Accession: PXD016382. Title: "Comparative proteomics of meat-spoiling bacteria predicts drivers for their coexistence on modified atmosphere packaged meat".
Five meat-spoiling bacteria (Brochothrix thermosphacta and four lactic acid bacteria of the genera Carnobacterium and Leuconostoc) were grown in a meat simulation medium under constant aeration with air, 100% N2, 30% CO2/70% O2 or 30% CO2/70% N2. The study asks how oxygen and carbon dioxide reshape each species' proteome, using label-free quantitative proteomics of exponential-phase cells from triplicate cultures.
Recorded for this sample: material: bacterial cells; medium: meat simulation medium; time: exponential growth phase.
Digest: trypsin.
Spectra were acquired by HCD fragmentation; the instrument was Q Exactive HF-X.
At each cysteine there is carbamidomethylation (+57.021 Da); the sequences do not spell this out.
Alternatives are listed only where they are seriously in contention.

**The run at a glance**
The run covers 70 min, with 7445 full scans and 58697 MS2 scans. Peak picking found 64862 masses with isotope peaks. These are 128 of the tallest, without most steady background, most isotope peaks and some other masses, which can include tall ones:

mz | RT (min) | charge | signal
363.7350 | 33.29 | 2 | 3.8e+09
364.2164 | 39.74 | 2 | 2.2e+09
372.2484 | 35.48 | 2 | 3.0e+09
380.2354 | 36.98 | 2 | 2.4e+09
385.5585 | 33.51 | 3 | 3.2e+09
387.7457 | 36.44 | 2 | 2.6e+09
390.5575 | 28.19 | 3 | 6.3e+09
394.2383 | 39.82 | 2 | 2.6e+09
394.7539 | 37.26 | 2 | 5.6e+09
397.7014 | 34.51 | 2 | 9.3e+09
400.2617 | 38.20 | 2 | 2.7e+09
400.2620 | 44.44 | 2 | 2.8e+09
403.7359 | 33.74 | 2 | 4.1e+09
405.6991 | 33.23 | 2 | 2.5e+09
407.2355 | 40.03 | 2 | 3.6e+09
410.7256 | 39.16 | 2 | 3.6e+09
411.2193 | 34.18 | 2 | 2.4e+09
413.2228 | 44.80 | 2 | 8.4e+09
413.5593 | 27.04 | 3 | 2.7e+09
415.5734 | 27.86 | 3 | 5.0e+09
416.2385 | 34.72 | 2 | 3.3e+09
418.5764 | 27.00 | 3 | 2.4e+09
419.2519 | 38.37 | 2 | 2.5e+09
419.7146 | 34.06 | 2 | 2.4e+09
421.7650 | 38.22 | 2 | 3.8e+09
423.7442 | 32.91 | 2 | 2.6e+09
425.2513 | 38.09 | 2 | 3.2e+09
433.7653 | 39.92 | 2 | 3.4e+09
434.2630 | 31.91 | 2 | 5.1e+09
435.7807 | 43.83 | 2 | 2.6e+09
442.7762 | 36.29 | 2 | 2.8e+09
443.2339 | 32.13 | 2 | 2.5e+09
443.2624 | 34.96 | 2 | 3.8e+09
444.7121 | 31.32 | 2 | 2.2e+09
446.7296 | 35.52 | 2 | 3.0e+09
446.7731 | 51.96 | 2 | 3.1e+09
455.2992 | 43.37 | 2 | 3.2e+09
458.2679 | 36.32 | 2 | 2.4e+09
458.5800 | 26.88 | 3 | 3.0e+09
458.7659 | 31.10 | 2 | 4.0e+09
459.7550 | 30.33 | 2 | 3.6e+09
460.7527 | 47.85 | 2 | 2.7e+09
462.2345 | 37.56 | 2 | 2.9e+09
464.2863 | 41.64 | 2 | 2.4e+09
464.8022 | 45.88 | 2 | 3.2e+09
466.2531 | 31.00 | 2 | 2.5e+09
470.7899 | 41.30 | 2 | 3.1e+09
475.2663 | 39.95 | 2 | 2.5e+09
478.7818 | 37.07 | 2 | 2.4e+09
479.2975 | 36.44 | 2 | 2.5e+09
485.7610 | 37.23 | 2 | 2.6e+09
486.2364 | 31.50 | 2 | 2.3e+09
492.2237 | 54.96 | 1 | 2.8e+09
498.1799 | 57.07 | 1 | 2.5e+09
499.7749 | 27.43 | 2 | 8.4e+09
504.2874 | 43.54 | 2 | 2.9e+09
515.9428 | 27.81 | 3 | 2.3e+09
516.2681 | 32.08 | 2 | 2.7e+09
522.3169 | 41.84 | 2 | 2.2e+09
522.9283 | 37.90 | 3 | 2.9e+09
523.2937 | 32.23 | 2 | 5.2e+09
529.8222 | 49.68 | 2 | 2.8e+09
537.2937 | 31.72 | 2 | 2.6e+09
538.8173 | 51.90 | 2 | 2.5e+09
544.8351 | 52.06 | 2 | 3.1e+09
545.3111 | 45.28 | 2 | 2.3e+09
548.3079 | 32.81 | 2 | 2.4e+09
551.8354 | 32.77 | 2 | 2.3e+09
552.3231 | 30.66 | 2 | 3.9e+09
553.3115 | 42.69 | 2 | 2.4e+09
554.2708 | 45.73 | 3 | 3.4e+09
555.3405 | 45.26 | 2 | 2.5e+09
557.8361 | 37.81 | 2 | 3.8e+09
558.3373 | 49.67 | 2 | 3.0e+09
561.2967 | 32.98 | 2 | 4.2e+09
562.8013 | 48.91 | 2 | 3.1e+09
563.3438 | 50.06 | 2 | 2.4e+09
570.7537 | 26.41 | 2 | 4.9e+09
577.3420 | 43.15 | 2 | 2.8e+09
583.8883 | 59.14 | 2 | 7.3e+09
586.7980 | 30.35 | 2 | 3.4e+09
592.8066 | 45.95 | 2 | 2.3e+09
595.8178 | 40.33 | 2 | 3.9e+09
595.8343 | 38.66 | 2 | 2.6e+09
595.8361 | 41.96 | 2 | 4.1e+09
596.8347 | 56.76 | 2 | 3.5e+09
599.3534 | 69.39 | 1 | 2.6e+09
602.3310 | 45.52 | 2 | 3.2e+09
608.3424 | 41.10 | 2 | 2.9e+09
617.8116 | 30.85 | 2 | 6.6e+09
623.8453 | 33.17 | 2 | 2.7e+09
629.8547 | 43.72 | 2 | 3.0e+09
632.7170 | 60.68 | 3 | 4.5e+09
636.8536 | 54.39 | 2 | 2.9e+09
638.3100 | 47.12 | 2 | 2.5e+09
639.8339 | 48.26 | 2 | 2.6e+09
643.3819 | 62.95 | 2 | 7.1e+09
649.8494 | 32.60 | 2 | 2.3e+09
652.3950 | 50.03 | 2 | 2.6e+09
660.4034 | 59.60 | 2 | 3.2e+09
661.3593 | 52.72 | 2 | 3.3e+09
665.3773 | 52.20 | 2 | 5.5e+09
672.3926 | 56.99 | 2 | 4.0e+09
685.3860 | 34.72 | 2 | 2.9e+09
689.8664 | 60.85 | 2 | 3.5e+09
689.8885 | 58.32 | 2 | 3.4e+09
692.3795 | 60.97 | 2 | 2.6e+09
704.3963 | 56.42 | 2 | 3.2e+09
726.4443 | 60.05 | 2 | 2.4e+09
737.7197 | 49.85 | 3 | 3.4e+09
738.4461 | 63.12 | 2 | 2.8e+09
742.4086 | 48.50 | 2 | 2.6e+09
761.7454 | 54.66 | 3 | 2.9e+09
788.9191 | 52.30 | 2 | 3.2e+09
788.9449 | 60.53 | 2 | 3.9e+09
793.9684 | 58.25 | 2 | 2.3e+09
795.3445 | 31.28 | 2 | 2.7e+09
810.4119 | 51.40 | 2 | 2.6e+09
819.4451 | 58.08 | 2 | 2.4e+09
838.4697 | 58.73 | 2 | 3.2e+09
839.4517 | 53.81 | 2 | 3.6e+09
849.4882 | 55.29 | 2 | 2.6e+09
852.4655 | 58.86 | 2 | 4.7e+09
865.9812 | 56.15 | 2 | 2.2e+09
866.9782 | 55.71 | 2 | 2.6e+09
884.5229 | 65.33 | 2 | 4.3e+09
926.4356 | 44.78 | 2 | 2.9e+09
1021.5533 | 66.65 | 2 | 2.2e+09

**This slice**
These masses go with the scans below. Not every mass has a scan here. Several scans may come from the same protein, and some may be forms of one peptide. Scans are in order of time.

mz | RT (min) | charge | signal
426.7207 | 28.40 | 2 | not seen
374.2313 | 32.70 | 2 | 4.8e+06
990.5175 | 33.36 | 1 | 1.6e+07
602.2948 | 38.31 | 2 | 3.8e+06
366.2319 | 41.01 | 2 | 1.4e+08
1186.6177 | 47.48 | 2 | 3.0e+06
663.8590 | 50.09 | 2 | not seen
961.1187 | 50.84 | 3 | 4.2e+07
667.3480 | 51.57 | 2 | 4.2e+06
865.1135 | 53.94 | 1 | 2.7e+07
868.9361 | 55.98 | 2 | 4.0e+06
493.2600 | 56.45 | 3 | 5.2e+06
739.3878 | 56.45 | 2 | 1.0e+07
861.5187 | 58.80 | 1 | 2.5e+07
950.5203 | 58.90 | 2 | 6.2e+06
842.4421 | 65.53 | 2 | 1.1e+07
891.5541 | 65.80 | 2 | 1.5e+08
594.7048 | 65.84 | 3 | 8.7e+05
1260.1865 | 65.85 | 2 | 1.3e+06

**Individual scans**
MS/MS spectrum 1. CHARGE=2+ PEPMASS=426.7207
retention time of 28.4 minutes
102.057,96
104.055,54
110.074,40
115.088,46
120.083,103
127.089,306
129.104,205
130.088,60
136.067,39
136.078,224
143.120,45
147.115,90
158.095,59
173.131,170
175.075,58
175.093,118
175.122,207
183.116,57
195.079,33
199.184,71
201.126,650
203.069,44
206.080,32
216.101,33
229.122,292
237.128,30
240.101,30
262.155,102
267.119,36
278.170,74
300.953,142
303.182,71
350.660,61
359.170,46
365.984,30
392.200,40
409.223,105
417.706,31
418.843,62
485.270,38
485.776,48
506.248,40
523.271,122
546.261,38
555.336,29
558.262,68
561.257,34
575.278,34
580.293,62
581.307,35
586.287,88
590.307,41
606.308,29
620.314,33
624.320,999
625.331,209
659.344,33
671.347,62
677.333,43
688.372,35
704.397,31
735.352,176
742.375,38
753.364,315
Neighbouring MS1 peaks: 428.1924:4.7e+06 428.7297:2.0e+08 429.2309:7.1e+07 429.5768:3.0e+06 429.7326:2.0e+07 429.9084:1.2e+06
Peaks accounted for:
624.320 y(5)
201.126 a(2)
753.364 y(6)
229.122 b(2)
175.122 y(1)
735.352 y(6)-H2O
523.271 y(4)
409.223 y(3)
120.083 imm. F
262.155 y(2)
102.057 imm. E
158.095 y(1)-NH3
506.248 y(4)-NH3
392.200 y(3)-NH3
216.101 TN internal
606.308 y(5)-H2O
Potential peptides:
- VETNFSR | almost certain, 99%
Source protein: Uncharacterized protein (CNY62_12665, A0A1D2K4U7)

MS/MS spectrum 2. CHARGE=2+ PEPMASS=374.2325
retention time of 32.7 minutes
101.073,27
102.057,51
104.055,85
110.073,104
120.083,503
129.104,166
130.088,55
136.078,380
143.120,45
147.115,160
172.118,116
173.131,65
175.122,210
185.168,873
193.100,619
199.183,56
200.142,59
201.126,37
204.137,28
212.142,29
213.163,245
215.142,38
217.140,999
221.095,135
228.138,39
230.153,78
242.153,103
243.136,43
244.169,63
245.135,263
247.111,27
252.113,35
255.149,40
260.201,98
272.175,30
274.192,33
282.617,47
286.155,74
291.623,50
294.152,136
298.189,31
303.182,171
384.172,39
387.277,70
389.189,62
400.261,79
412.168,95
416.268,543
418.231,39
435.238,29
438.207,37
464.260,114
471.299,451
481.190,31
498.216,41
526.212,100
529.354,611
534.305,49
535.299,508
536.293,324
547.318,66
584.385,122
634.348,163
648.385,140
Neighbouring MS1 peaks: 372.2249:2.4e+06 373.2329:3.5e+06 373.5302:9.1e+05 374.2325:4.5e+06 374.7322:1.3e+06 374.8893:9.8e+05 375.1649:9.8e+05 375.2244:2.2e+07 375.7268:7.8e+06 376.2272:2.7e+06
Peaks accounted for:
185.168 a(2)
535.299 y(5)
471.299 y(5)-CH4SO
213.163 b(2)
129.104 y(1)-H2O
147.115 y(1)
648.385 y(6)
294.152 y(2)
584.385 y(6)-CH4SO
464.260 y(4)
242.153 LAG internal
104.055 imm. M
400.261 y(4)-CH4SO
230.153 y(2)-CH4SO
389.189 AGLM(ox) internal
130.088 y(1)-NH3
Potential peptides:
- VLAGLM(ox)K | almost certain, 99%
Source protein: Malonyl CoA-acyl carrier protein transacylase (fabD, A0A1D2KXC7)

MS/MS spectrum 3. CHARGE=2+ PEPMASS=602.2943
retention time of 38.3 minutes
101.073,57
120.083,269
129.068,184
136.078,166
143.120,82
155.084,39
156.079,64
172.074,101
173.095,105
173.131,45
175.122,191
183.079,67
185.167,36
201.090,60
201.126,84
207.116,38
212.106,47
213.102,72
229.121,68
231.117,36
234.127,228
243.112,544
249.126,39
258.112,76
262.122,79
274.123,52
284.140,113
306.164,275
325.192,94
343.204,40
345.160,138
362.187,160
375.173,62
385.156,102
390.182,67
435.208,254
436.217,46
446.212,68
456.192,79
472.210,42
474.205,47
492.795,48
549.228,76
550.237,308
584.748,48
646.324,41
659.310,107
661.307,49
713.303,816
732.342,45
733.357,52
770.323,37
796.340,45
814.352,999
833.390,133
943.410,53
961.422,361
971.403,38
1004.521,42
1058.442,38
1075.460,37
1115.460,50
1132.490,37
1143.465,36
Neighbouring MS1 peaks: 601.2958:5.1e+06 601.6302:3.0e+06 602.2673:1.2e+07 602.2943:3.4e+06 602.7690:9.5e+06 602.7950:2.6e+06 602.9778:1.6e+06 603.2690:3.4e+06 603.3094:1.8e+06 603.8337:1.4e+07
Peaks accounted for:
136.078 imm. Y
833.390 y(8)
284.140 y(3)
173.095 a(2)
258.112 b(3)
213.102 y(2)
183.079 b(2)-H2O
156.079 y(1)
201.090 b(2)
661.307 y(6)
732.342 y(7)
Potential peptides:
- EAGITADYVAGH | highly likely, 90%
Source protein: Malonyl CoA-acyl carrier protein transacylase (fabD, A0A1D2KXC7)

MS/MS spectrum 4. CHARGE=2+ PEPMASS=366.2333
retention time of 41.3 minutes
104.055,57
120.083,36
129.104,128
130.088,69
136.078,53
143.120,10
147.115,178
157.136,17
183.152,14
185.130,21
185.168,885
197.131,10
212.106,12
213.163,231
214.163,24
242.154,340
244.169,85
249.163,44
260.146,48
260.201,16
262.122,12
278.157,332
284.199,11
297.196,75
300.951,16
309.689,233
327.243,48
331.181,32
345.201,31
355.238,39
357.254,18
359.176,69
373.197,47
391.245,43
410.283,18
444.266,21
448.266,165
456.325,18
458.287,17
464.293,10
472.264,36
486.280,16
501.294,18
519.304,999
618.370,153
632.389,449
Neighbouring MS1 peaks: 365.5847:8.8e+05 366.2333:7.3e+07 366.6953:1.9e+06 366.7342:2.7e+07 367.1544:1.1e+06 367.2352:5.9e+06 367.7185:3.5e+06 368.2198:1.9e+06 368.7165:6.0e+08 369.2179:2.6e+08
Against scan 2, the neutral mass is about 16.00 Da lighter. The peaks in common include that scan's b(2) and y(1). Shifted by that mass: that scan's y(2) to 278.157, y(4) to 448.266, y(5) to 519.304, y(6) to 632.389.
Peaks accounted for:
519.304 y(5)
185.168 a(2)
632.389 y(6)
242.154 LAG internal
278.157 y(2)
213.163 b(2)
147.115 y(1)
448.266 y(4)
129.104 y(1)-H2O
130.088 y(1)-NH3
104.055 imm. M
260.146 y(2)-H2O
373.197 AGLM internal
391.245 y(3)
355.238 LAGL internal
185.130 LA internal
157.136 LA-CO internal
284.199 b(3)
Potential peptides:
- VLAGLMK | almost certain, 98%
Source protein: Malonyl CoA-acyl carrier protein transacylase (fabD, A0A1D2KXC7)

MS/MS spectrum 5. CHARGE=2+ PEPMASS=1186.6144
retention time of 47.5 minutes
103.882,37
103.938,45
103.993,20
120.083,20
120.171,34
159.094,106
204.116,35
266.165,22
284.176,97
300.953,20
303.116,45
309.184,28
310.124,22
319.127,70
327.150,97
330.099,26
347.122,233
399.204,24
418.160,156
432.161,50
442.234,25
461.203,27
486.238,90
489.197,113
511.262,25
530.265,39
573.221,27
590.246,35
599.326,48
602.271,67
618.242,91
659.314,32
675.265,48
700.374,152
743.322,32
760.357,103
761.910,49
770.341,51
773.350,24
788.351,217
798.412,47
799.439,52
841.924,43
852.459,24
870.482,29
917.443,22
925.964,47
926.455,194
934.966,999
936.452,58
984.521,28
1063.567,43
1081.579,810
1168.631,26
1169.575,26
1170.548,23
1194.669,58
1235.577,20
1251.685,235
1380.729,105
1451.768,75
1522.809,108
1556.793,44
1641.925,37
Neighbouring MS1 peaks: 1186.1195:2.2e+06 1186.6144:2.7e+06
Peaks accounted for: -
Potential peptides: none found

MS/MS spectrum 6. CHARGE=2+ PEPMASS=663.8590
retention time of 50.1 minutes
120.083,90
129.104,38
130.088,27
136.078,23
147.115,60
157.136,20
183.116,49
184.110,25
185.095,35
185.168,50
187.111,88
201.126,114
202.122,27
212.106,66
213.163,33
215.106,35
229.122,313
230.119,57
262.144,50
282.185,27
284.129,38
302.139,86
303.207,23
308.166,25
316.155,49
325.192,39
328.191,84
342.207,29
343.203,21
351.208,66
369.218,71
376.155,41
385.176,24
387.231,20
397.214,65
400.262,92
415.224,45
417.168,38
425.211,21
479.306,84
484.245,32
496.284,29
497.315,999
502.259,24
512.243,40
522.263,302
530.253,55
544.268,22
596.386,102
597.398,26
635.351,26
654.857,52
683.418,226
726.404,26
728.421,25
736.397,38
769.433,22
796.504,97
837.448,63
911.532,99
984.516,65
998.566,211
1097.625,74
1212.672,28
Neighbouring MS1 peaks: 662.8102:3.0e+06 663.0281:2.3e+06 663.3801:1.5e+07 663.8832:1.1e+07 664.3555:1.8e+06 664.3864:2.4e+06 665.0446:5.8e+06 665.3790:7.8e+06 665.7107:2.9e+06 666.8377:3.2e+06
Peaks accounted for:
522.263 y(4)
120.083 imm. F
212.106 b(2)-H2O
984.516 y(8)
837.448 y(7)
147.115 y(1)
230.119 b(2)
654.857 p-H2O^2
262.144 y(2)
376.155 PYD internal
325.192 b(3)-H2O
129.104 y(1)-H2O
736.397 y(6)
484.245 y(8)-NH3^2
202.122 a(2)
130.088 y(1)-NH3
635.351 y(5)
136.078 imm. Y
425.211 y(3)
343.203 b(3)
Potential peptides:
- QTIFTTIPYDK | almost certain, 99%
Source protein: Copper ABC transporter permease (CNY62_04030, A0A1D2LZ09)
Another precursor seems to contribute: LDVSDLSVPPGVK, charge 2, m/z 663.38; its peaks: b(2) 229.122, y(3) 303.207, b(3) 328.191, y(4) 400.262, b(4) 415.224, y(5) 497.315, b(5) 530.253, y(6) 596.386, y(7) 683.418, y(8) 796.504, y(9) 911.532, y(10) 998.566, y(12) 1212.672

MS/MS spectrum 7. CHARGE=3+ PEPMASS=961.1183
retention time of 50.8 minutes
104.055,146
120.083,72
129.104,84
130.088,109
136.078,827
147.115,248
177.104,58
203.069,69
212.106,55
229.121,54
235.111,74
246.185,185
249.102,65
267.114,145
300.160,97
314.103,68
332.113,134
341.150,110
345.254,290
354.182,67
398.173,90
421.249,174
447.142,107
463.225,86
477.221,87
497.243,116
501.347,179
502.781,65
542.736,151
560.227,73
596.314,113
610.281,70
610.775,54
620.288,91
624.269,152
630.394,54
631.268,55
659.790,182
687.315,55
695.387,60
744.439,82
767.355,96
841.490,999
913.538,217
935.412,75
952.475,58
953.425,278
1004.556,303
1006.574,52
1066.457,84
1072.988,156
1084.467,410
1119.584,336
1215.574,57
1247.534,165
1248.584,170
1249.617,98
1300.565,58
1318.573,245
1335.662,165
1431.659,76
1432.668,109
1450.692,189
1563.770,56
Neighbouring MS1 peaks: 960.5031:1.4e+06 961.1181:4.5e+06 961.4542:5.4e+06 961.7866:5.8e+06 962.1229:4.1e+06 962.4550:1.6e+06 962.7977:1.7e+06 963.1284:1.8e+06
Peaks accounted for:
841.490 y(8)
136.078 imm. Y
1084.467 b(9)
1119.584 y(10)
1004.556 y(9)
345.254 y(3)
953.425 b(8)
147.115 y(1)
1318.573 b(11)
1450.692 y(13)
246.185 y(2)
659.790 b(11)^2
501.347 y(5)
421.249 y(8)^2
1335.662 y(12)
1247.534 b(10)
624.269 b(10)^2
542.736 b(9)^2
104.055 imm. M
267.114 b(2)
332.113 DSE internal
497.243 PNEGV internal
596.314 PNEGVV internal
341.150 PNE internal
130.088 y(1)-NH3
1432.668 y(13)-H2O
447.142 DSED internal
300.160 ALD internal
767.355 b(6)
620.288 b(5)
398.173 PNEG internal
477.221 b(8)^2
463.225 YALD internal
1066.457 b(9)-H2O
129.104 y(1)-H2O
744.439 y(7)
1431.659 b(12)
935.412 b(8)-H2O
235.111 YA internal
120.083 imm. F
203.069 DS internal
314.103 DSE-H2O internal
354.182 PQQ internal
249.102 b(2)-H2O
502.781 y(9)^2
1300.565 b(11)-H2O
1563.770 y(14)
687.315 PQQFGE internal
212.106 PN internal
229.121 LD internal
630.394 y(6)
Potential peptides:
- EHPQQFGEMYALDSEDYPNEGVVVK | almost certain, 99%
Source protein: Ribosomal protein L11 methyltransferase (prmA, A0A1D2L8J4)

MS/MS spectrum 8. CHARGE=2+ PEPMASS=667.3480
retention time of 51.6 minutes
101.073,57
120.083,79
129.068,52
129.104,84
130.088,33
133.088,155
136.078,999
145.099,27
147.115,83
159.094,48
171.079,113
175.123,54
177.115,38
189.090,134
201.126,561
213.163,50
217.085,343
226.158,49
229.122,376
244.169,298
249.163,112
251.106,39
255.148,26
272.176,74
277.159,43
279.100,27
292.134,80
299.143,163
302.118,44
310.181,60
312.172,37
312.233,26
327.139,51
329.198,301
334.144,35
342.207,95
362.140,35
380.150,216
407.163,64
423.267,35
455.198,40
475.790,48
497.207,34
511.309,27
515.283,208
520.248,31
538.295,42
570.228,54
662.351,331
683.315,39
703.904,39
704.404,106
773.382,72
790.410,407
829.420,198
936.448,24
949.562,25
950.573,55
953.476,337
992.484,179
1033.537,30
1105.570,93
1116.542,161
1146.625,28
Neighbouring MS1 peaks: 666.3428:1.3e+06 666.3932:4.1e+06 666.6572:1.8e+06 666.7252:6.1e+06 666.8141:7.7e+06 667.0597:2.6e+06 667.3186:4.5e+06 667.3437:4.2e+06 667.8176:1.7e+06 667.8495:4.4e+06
Peaks accounted for:
136.078 imm. Y
201.126 a(2)
229.122 b(2)
829.420 y(6)
992.484 y(7)
342.207 b(3)
1105.570 y(8)
129.104 y(1)-H2O
147.115 y(1)
407.163 YQD internal
310.181 y(2)
101.073 imm. Q
570.228 YYQD internal
538.295 y(4)
455.198 YYQ internal
423.267 y(3)
130.088 y(1)-NH3
520.248 YQDI internal
Potential peptides:
- DILYYQDIYK | almost certain, 99%
Source protein: Uncharacterized protein (CNY62_12665, A0A1D2K4U7)

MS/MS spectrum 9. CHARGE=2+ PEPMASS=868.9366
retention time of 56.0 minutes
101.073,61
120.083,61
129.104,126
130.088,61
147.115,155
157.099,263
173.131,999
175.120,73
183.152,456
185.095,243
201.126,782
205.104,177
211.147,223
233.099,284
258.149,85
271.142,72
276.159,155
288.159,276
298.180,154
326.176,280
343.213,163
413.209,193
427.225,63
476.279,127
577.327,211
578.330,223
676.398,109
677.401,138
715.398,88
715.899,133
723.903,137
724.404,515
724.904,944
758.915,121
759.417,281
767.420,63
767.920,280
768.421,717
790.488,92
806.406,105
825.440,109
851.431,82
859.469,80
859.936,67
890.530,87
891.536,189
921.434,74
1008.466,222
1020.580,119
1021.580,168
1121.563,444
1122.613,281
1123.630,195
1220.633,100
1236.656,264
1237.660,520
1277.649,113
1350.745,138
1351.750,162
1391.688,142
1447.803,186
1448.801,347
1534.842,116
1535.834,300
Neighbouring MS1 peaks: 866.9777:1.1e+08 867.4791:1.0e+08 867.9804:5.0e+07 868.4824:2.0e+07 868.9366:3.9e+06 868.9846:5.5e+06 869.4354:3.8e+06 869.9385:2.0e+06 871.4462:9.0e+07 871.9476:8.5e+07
Peaks accounted for:
1121.563 y(9)
233.099 b(2)
1008.466 y(8)
205.104 a(2)
343.213 y(3)
1391.688 y(12)
1277.649 y(11)
806.406 y(6)
1220.633 y(10)
921.434 y(7)
175.120 y(1)
859.936 p-H2O^2
Potential peptides:
- TMINGVLSDWNYPAR | highly likely, 90%
Source protein: Copper ABC transporter permease (CNY62_04030, A0A1D2LZ09)

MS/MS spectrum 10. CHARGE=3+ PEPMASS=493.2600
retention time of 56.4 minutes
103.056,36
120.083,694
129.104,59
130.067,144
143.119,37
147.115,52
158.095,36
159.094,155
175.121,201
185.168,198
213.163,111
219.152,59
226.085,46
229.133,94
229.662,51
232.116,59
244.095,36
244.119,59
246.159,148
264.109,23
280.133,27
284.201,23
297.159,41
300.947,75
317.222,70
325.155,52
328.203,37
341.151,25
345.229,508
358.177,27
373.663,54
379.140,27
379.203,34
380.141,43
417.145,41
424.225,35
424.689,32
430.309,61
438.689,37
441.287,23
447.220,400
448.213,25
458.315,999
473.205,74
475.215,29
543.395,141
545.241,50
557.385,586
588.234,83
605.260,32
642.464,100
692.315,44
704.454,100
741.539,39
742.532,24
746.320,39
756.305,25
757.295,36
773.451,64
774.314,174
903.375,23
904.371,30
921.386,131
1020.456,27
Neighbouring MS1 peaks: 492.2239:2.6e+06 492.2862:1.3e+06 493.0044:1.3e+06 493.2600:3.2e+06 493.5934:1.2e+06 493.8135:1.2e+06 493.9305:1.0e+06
Peaks accounted for:
458.315 y(4)
120.083 imm. F
557.385 y(5)
345.229 y(3)
175.121 y(1)
185.168 VL-CO internal
774.314 b(6)
159.094 imm. W
246.159 y(2)
921.386 b(7)
213.163 VL internal
704.454 y(6)
229.133 y(2)-NH3
588.234 b(5)
473.205 b(4)
229.662 y(4)^2
545.241 KDDW internal
417.145 DDW internal
746.320 a(6)
328.203 y(3)-NH3
757.295 b(6)-NH3
158.095 y(1)-NH3
358.177 b(3)
1020.456 b(8)
341.151 b(3)-NH3
756.305 b(6)-H2O
903.375 b(7)-H2O
441.287 y(4)-NH3
284.201 LVA internal
Potential peptides:
- DNKDDWFVLVAR | almost certain, 99%
Source protein: Ribosomal protein L11 methyltransferase (prmA, A0A1D2L8J4)

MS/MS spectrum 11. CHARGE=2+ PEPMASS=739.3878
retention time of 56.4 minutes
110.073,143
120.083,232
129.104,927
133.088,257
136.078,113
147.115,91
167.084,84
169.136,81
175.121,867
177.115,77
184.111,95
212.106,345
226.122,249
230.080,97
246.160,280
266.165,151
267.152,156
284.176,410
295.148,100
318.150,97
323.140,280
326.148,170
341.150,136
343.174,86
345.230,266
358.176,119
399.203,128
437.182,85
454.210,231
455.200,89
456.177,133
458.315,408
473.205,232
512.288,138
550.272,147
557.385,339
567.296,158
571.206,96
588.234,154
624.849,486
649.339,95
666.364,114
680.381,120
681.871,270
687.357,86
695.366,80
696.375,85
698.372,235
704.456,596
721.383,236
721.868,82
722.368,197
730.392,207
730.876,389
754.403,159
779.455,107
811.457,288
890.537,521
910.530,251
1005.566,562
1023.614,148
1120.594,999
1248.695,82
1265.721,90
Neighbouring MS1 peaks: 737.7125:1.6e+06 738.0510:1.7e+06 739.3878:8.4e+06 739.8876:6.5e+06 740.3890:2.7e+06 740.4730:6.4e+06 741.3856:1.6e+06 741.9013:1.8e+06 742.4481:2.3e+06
The same neutral mass as scan 10, at another charge and at about the same time. The peaks in common include scan 10's b(4), b(5), y(1), y(2), y(3), y(4), y(5) and y(6).
Peaks accounted for:
1120.594 y(9)
175.121 y(1)
704.456 y(6)
1005.566 y(8)
890.537 y(7)
624.849 y(10)^2
458.315 y(4)
730.876 p-NH3^2
557.385 y(5)
246.160 y(2)
681.871 y(11)^2
345.230 y(3)
120.083 imm. F
473.205 b(4)
588.234 b(5)
341.150 b(3)-NH3
456.177 b(4)-NH3
358.176 b(3)
230.080 b(2)
571.206 b(5)-NH3
1248.695 y(10)
Potential peptides:
- DNKDDWFVLVAR | almost certain, 99%
Source protein: Ribosomal protein L11 methyltransferase (prmA, A0A1D2L8J4)

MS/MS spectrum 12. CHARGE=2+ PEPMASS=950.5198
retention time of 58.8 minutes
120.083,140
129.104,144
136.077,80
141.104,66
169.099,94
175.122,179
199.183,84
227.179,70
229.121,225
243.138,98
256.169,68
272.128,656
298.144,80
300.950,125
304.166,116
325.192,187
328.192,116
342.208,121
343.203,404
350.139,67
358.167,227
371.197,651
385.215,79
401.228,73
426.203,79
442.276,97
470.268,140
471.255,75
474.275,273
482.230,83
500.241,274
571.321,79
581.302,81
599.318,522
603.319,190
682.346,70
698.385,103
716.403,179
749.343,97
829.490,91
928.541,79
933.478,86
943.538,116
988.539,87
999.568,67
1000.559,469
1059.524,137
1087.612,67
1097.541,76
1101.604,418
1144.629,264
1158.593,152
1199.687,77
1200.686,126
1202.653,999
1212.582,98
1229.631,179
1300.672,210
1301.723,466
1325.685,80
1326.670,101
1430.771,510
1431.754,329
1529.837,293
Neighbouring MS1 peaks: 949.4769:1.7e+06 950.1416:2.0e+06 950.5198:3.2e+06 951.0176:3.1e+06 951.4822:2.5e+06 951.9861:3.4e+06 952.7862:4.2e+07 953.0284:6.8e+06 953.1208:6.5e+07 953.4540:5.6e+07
Peaks accounted for:
1202.653 y(11)
272.128 b(3)
371.197 b(4)
599.318 b(6)
1430.771 y(13)
1000.559 y(9)
1301.723 y(12)
1101.604 y(10)
343.203 a(4)
1529.837 y(14)
474.275 y(4)
229.121 VE internal
603.319 y(5)
716.403 y(6)
175.122 y(1)
470.268 b(5)
304.166 y(2)
328.192 VVE internal
943.538 y(8)
698.385 b(7)
243.138 LE internal
442.276 a(5)
829.490 y(7)
199.183 LL-CO internal
581.302 b(6)-H2O
385.215 GVVE internal
571.321 a(6)
227.179 LL internal
256.169 GVV internal
Potential peptides:
- VDGVVEVTTGNLLEGIER | almost certain, 99%
Source protein: Ribosomal protein L11 methyltransferase (prmA, A0A1D2L8J4)

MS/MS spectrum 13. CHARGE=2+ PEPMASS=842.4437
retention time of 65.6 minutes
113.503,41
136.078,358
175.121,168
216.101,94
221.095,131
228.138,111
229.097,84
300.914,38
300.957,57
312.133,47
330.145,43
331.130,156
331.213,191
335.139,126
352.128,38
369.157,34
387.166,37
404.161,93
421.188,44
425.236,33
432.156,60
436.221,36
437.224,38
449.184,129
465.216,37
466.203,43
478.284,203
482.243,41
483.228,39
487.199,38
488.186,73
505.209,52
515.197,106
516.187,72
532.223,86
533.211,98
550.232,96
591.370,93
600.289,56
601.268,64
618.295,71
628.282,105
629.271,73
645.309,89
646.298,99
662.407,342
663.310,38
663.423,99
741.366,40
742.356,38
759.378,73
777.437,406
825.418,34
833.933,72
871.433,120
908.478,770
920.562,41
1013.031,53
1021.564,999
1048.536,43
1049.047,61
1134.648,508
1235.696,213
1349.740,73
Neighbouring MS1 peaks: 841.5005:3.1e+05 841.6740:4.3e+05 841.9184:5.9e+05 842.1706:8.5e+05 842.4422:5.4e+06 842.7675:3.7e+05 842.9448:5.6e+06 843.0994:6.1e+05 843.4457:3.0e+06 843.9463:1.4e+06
Peaks accounted for:
1021.564 y(9)
908.478 y(8)
1134.648 y(10)
777.437 y(7)
136.078 imm. Y
662.407 y(6)
1235.696 y(11)
478.284 y(4)
331.213 y(3)
175.121 y(1)
221.095 b(2)
449.184 b(4)
335.139 b(3)
646.298 b(6)-NH3
533.211 b(5)-NH3
550.232 b(5)
216.101 NT internal
591.370 y(5)
645.309 b(6)-H2O
532.223 b(5)-H2O
229.097 NN internal
759.378 b(7)-NH3
1349.740 y(12)
833.933 p-NH3^2
432.156 b(4)-NH3
312.133 NNT-H2O internal
421.188 a(4)
330.145 NNT internal
387.166 GNNT internal
Potential peptides:
- YGNNTLLMDALFGVR | almost certain, 99%
Source protein: Copper ABC transporter permease (CNY62_04030, A0A1D2LZ09)

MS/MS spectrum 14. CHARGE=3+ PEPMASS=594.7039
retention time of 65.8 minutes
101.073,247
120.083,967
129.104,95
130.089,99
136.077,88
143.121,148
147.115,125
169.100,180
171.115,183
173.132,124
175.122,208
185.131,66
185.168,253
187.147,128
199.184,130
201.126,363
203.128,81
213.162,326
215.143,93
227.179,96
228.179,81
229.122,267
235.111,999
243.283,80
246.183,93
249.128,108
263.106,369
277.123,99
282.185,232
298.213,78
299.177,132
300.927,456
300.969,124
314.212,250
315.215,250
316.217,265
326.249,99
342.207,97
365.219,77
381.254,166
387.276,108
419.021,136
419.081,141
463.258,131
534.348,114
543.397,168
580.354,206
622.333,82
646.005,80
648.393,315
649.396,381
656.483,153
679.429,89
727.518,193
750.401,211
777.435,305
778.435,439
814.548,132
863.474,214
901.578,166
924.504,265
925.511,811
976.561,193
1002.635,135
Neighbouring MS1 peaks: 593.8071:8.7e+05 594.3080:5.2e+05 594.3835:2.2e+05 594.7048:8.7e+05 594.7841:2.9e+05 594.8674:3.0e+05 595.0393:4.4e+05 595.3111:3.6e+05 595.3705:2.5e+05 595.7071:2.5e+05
Peaks accounted for:
101.073 imm. Q
580.354 b(6)
727.518 y(7)
171.115 b(2)
543.397 y(5)
901.578 y(9)
656.483 y(6)
143.121 a(2)
1002.635 y(10)
814.548 y(8)
299.177 b(3)
147.115 y(1)
130.089 y(1)-NH3
129.104 y(1)-H2O
246.183 y(2)
679.429 b(7)
Potential peptides:
- VAQPALVTTSSALLALVK | almost certain, 99%
Source protein: Malonyl CoA-acyl carrier protein transacylase (fabD, A0A1D2KXC7)

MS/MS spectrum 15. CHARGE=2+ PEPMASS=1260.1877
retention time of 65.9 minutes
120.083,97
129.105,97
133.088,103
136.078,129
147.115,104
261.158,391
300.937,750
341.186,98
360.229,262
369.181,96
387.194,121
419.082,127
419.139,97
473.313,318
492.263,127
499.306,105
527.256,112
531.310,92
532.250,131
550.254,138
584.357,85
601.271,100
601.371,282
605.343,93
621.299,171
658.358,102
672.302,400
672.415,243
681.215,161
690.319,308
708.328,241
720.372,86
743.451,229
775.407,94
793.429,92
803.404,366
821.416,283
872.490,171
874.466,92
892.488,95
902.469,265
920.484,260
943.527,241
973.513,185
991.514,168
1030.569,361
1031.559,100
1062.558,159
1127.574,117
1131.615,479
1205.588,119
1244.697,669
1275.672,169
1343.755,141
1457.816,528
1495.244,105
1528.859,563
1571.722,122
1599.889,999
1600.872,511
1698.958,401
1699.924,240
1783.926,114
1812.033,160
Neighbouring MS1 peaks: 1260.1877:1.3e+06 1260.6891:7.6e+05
Peaks accounted for:
1599.889 y(16)
1244.697 y(12)
1528.859 y(15)
1457.816 y(14)
1131.615 y(11)
1698.958 y(17)
261.158 y(2)
803.404 b(8)-H2O
1030.569 y(10)
473.313 y(4)
690.319 b(7)-H2O
821.416 b(8)
601.371 y(5)
902.469 b(9)-H2O
360.229 y(3)
920.484 b(9)
672.415 y(6)
708.328 b(7)
943.527 y(9)
743.451 y(7)
973.513 b(10)-H2O
872.490 y(8)
1275.672 b(13)
991.514 b(10)
1812.033 y(18)
1062.558 b(11)
1343.755 y(13)
550.254 b(5)
532.250 b(5)-H2O
136.078 imm. Y
387.194 b(4)
147.115 y(1)
129.105 y(1)-H2O
369.181 b(4)-H2O
892.488 a(9)
584.357 y(5)-NH3
Potential peptides:
- SLGEYSALVAANVLTSAEAAQLVNK | almost certain, 99%
Source protein: Malonyl CoA-acyl carrier protein transacylase (fabD, A0A1D2KXC7)

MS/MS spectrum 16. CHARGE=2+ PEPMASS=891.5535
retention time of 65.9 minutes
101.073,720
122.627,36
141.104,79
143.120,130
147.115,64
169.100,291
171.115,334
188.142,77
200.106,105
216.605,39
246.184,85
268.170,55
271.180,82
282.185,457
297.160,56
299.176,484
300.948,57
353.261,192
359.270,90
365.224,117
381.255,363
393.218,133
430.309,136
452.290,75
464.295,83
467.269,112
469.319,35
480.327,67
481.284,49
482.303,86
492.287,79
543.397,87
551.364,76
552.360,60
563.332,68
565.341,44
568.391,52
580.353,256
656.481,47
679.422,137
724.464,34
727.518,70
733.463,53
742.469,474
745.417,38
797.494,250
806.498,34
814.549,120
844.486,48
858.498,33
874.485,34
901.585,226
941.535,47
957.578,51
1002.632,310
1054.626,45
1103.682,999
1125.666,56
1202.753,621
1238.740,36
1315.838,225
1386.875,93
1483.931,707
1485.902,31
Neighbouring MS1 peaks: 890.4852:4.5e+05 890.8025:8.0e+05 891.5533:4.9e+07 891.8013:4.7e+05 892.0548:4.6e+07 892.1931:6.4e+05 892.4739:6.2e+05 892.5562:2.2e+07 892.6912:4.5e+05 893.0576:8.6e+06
Same neutral mass as scan 14, at another charge and at about the same time. The peaks in common include that scan's y(1), y(2), y(5), y(6), y(7), y(8), y(9) and y(10).
Peaks accounted for:
1103.682 y(11)
101.073 imm. Q
1483.931 y(15)
1202.753 y(12)
299.176 b(3)
742.469 y(15)^2
282.185 PAL internal
381.255 PALV internal
171.115 b(2)
1002.632 y(10)
169.100 PA internal
580.353 b(6)
797.494 y(16)-H2O^2
901.585 y(9)
1315.838 y(13)
679.422 b(7)
430.309 y(4)
143.120 a(2)
814.549 y(8)
467.269 b(5)
200.106 AQ internal
1386.875 y(14)
359.270 y(3)
543.397 y(5)
482.303 PALVT internal
246.184 y(2)
271.180 a(3)
141.104 PA-CO internal
727.518 y(7)
563.332 b(6)-NH3
147.115 y(1)
552.360 a(6)
297.160 AQP internal
733.463 y(15)-H2O^2
656.481 y(6)
806.498 y(16)^2
Potential peptides:
- VAQPALVTTSSALLALVK | almost certain, 99%
Source protein: Malonyl CoA-acyl carrier protein transacylase (fabD, A0A1D2KXC7)

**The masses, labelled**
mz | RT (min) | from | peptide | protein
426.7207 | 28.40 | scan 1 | VETNFSR | Uncharacterized protein (A0A1D2K4U7)
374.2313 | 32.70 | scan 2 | VLAGLM(ox)K | fabD
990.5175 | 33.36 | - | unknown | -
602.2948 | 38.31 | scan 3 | EAGITADYVAGH | fabD
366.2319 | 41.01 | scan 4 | VLAGLMK | fabD
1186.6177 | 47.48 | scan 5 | unknown | -
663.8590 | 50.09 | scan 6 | QTIFTTIPYDK | Copper ABC transporter permease (A0A1D2LZ09)
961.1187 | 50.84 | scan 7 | EHPQQFGEMYALDSEDYPNEGVVVK | prmA
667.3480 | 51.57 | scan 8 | DILYYQDIYK | Uncharacterized protein (A0A1D2K4U7)
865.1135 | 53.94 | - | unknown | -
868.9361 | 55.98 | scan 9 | TMINGVLSDWNYPAR | Copper ABC transporter permease (A0A1D2LZ09)
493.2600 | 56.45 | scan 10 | DNKDDWFVLVAR | prmA
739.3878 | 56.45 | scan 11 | DNKDDWFVLVAR | prmA
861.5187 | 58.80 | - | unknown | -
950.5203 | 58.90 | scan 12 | VDGVVEVTTGNLLEGIER | prmA
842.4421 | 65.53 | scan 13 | YGNNTLLMDALFGVR | Copper ABC transporter permease (A0A1D2LZ09)
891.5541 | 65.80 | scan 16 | VAQPALVTTSSALLALVK | fabD
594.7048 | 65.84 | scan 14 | VAQPALVTTSSALLALVK | fabD
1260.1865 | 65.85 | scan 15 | SLGEYSALVAANVLTSAEAAQLVNK | fabD

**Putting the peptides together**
- Scans 1 and 8: 2 peptides of Uncharacterized protein (CNY62_12665, A0A1D2K4U7). These scans cover residues 74-80 and 184-193 of its 197 residues.
- Scans 2, 3, 4, 14, 15 and 16: 4 peptides of Malonyl CoA-acyl carrier protein transacylase (fabD, A0A1D2KXC7). These scans cover residues 61-115 and 278-284 of its 311 residues.
- Scans 6, 9 and 13: 3 peptides of Copper ABC transporter permease (CNY62_04030, A0A1D2LZ09). These scans cover residues 459-473, 551-565 and 791-801 of its 870 residues.
- Scans 7, 10, 11 and 12: 3 peptides of Ribosomal protein L11 methyltransferase (prmA, A0A1D2L8J4). These scans cover residues 41-65, 223-240 and 299-310 of its 313 residues.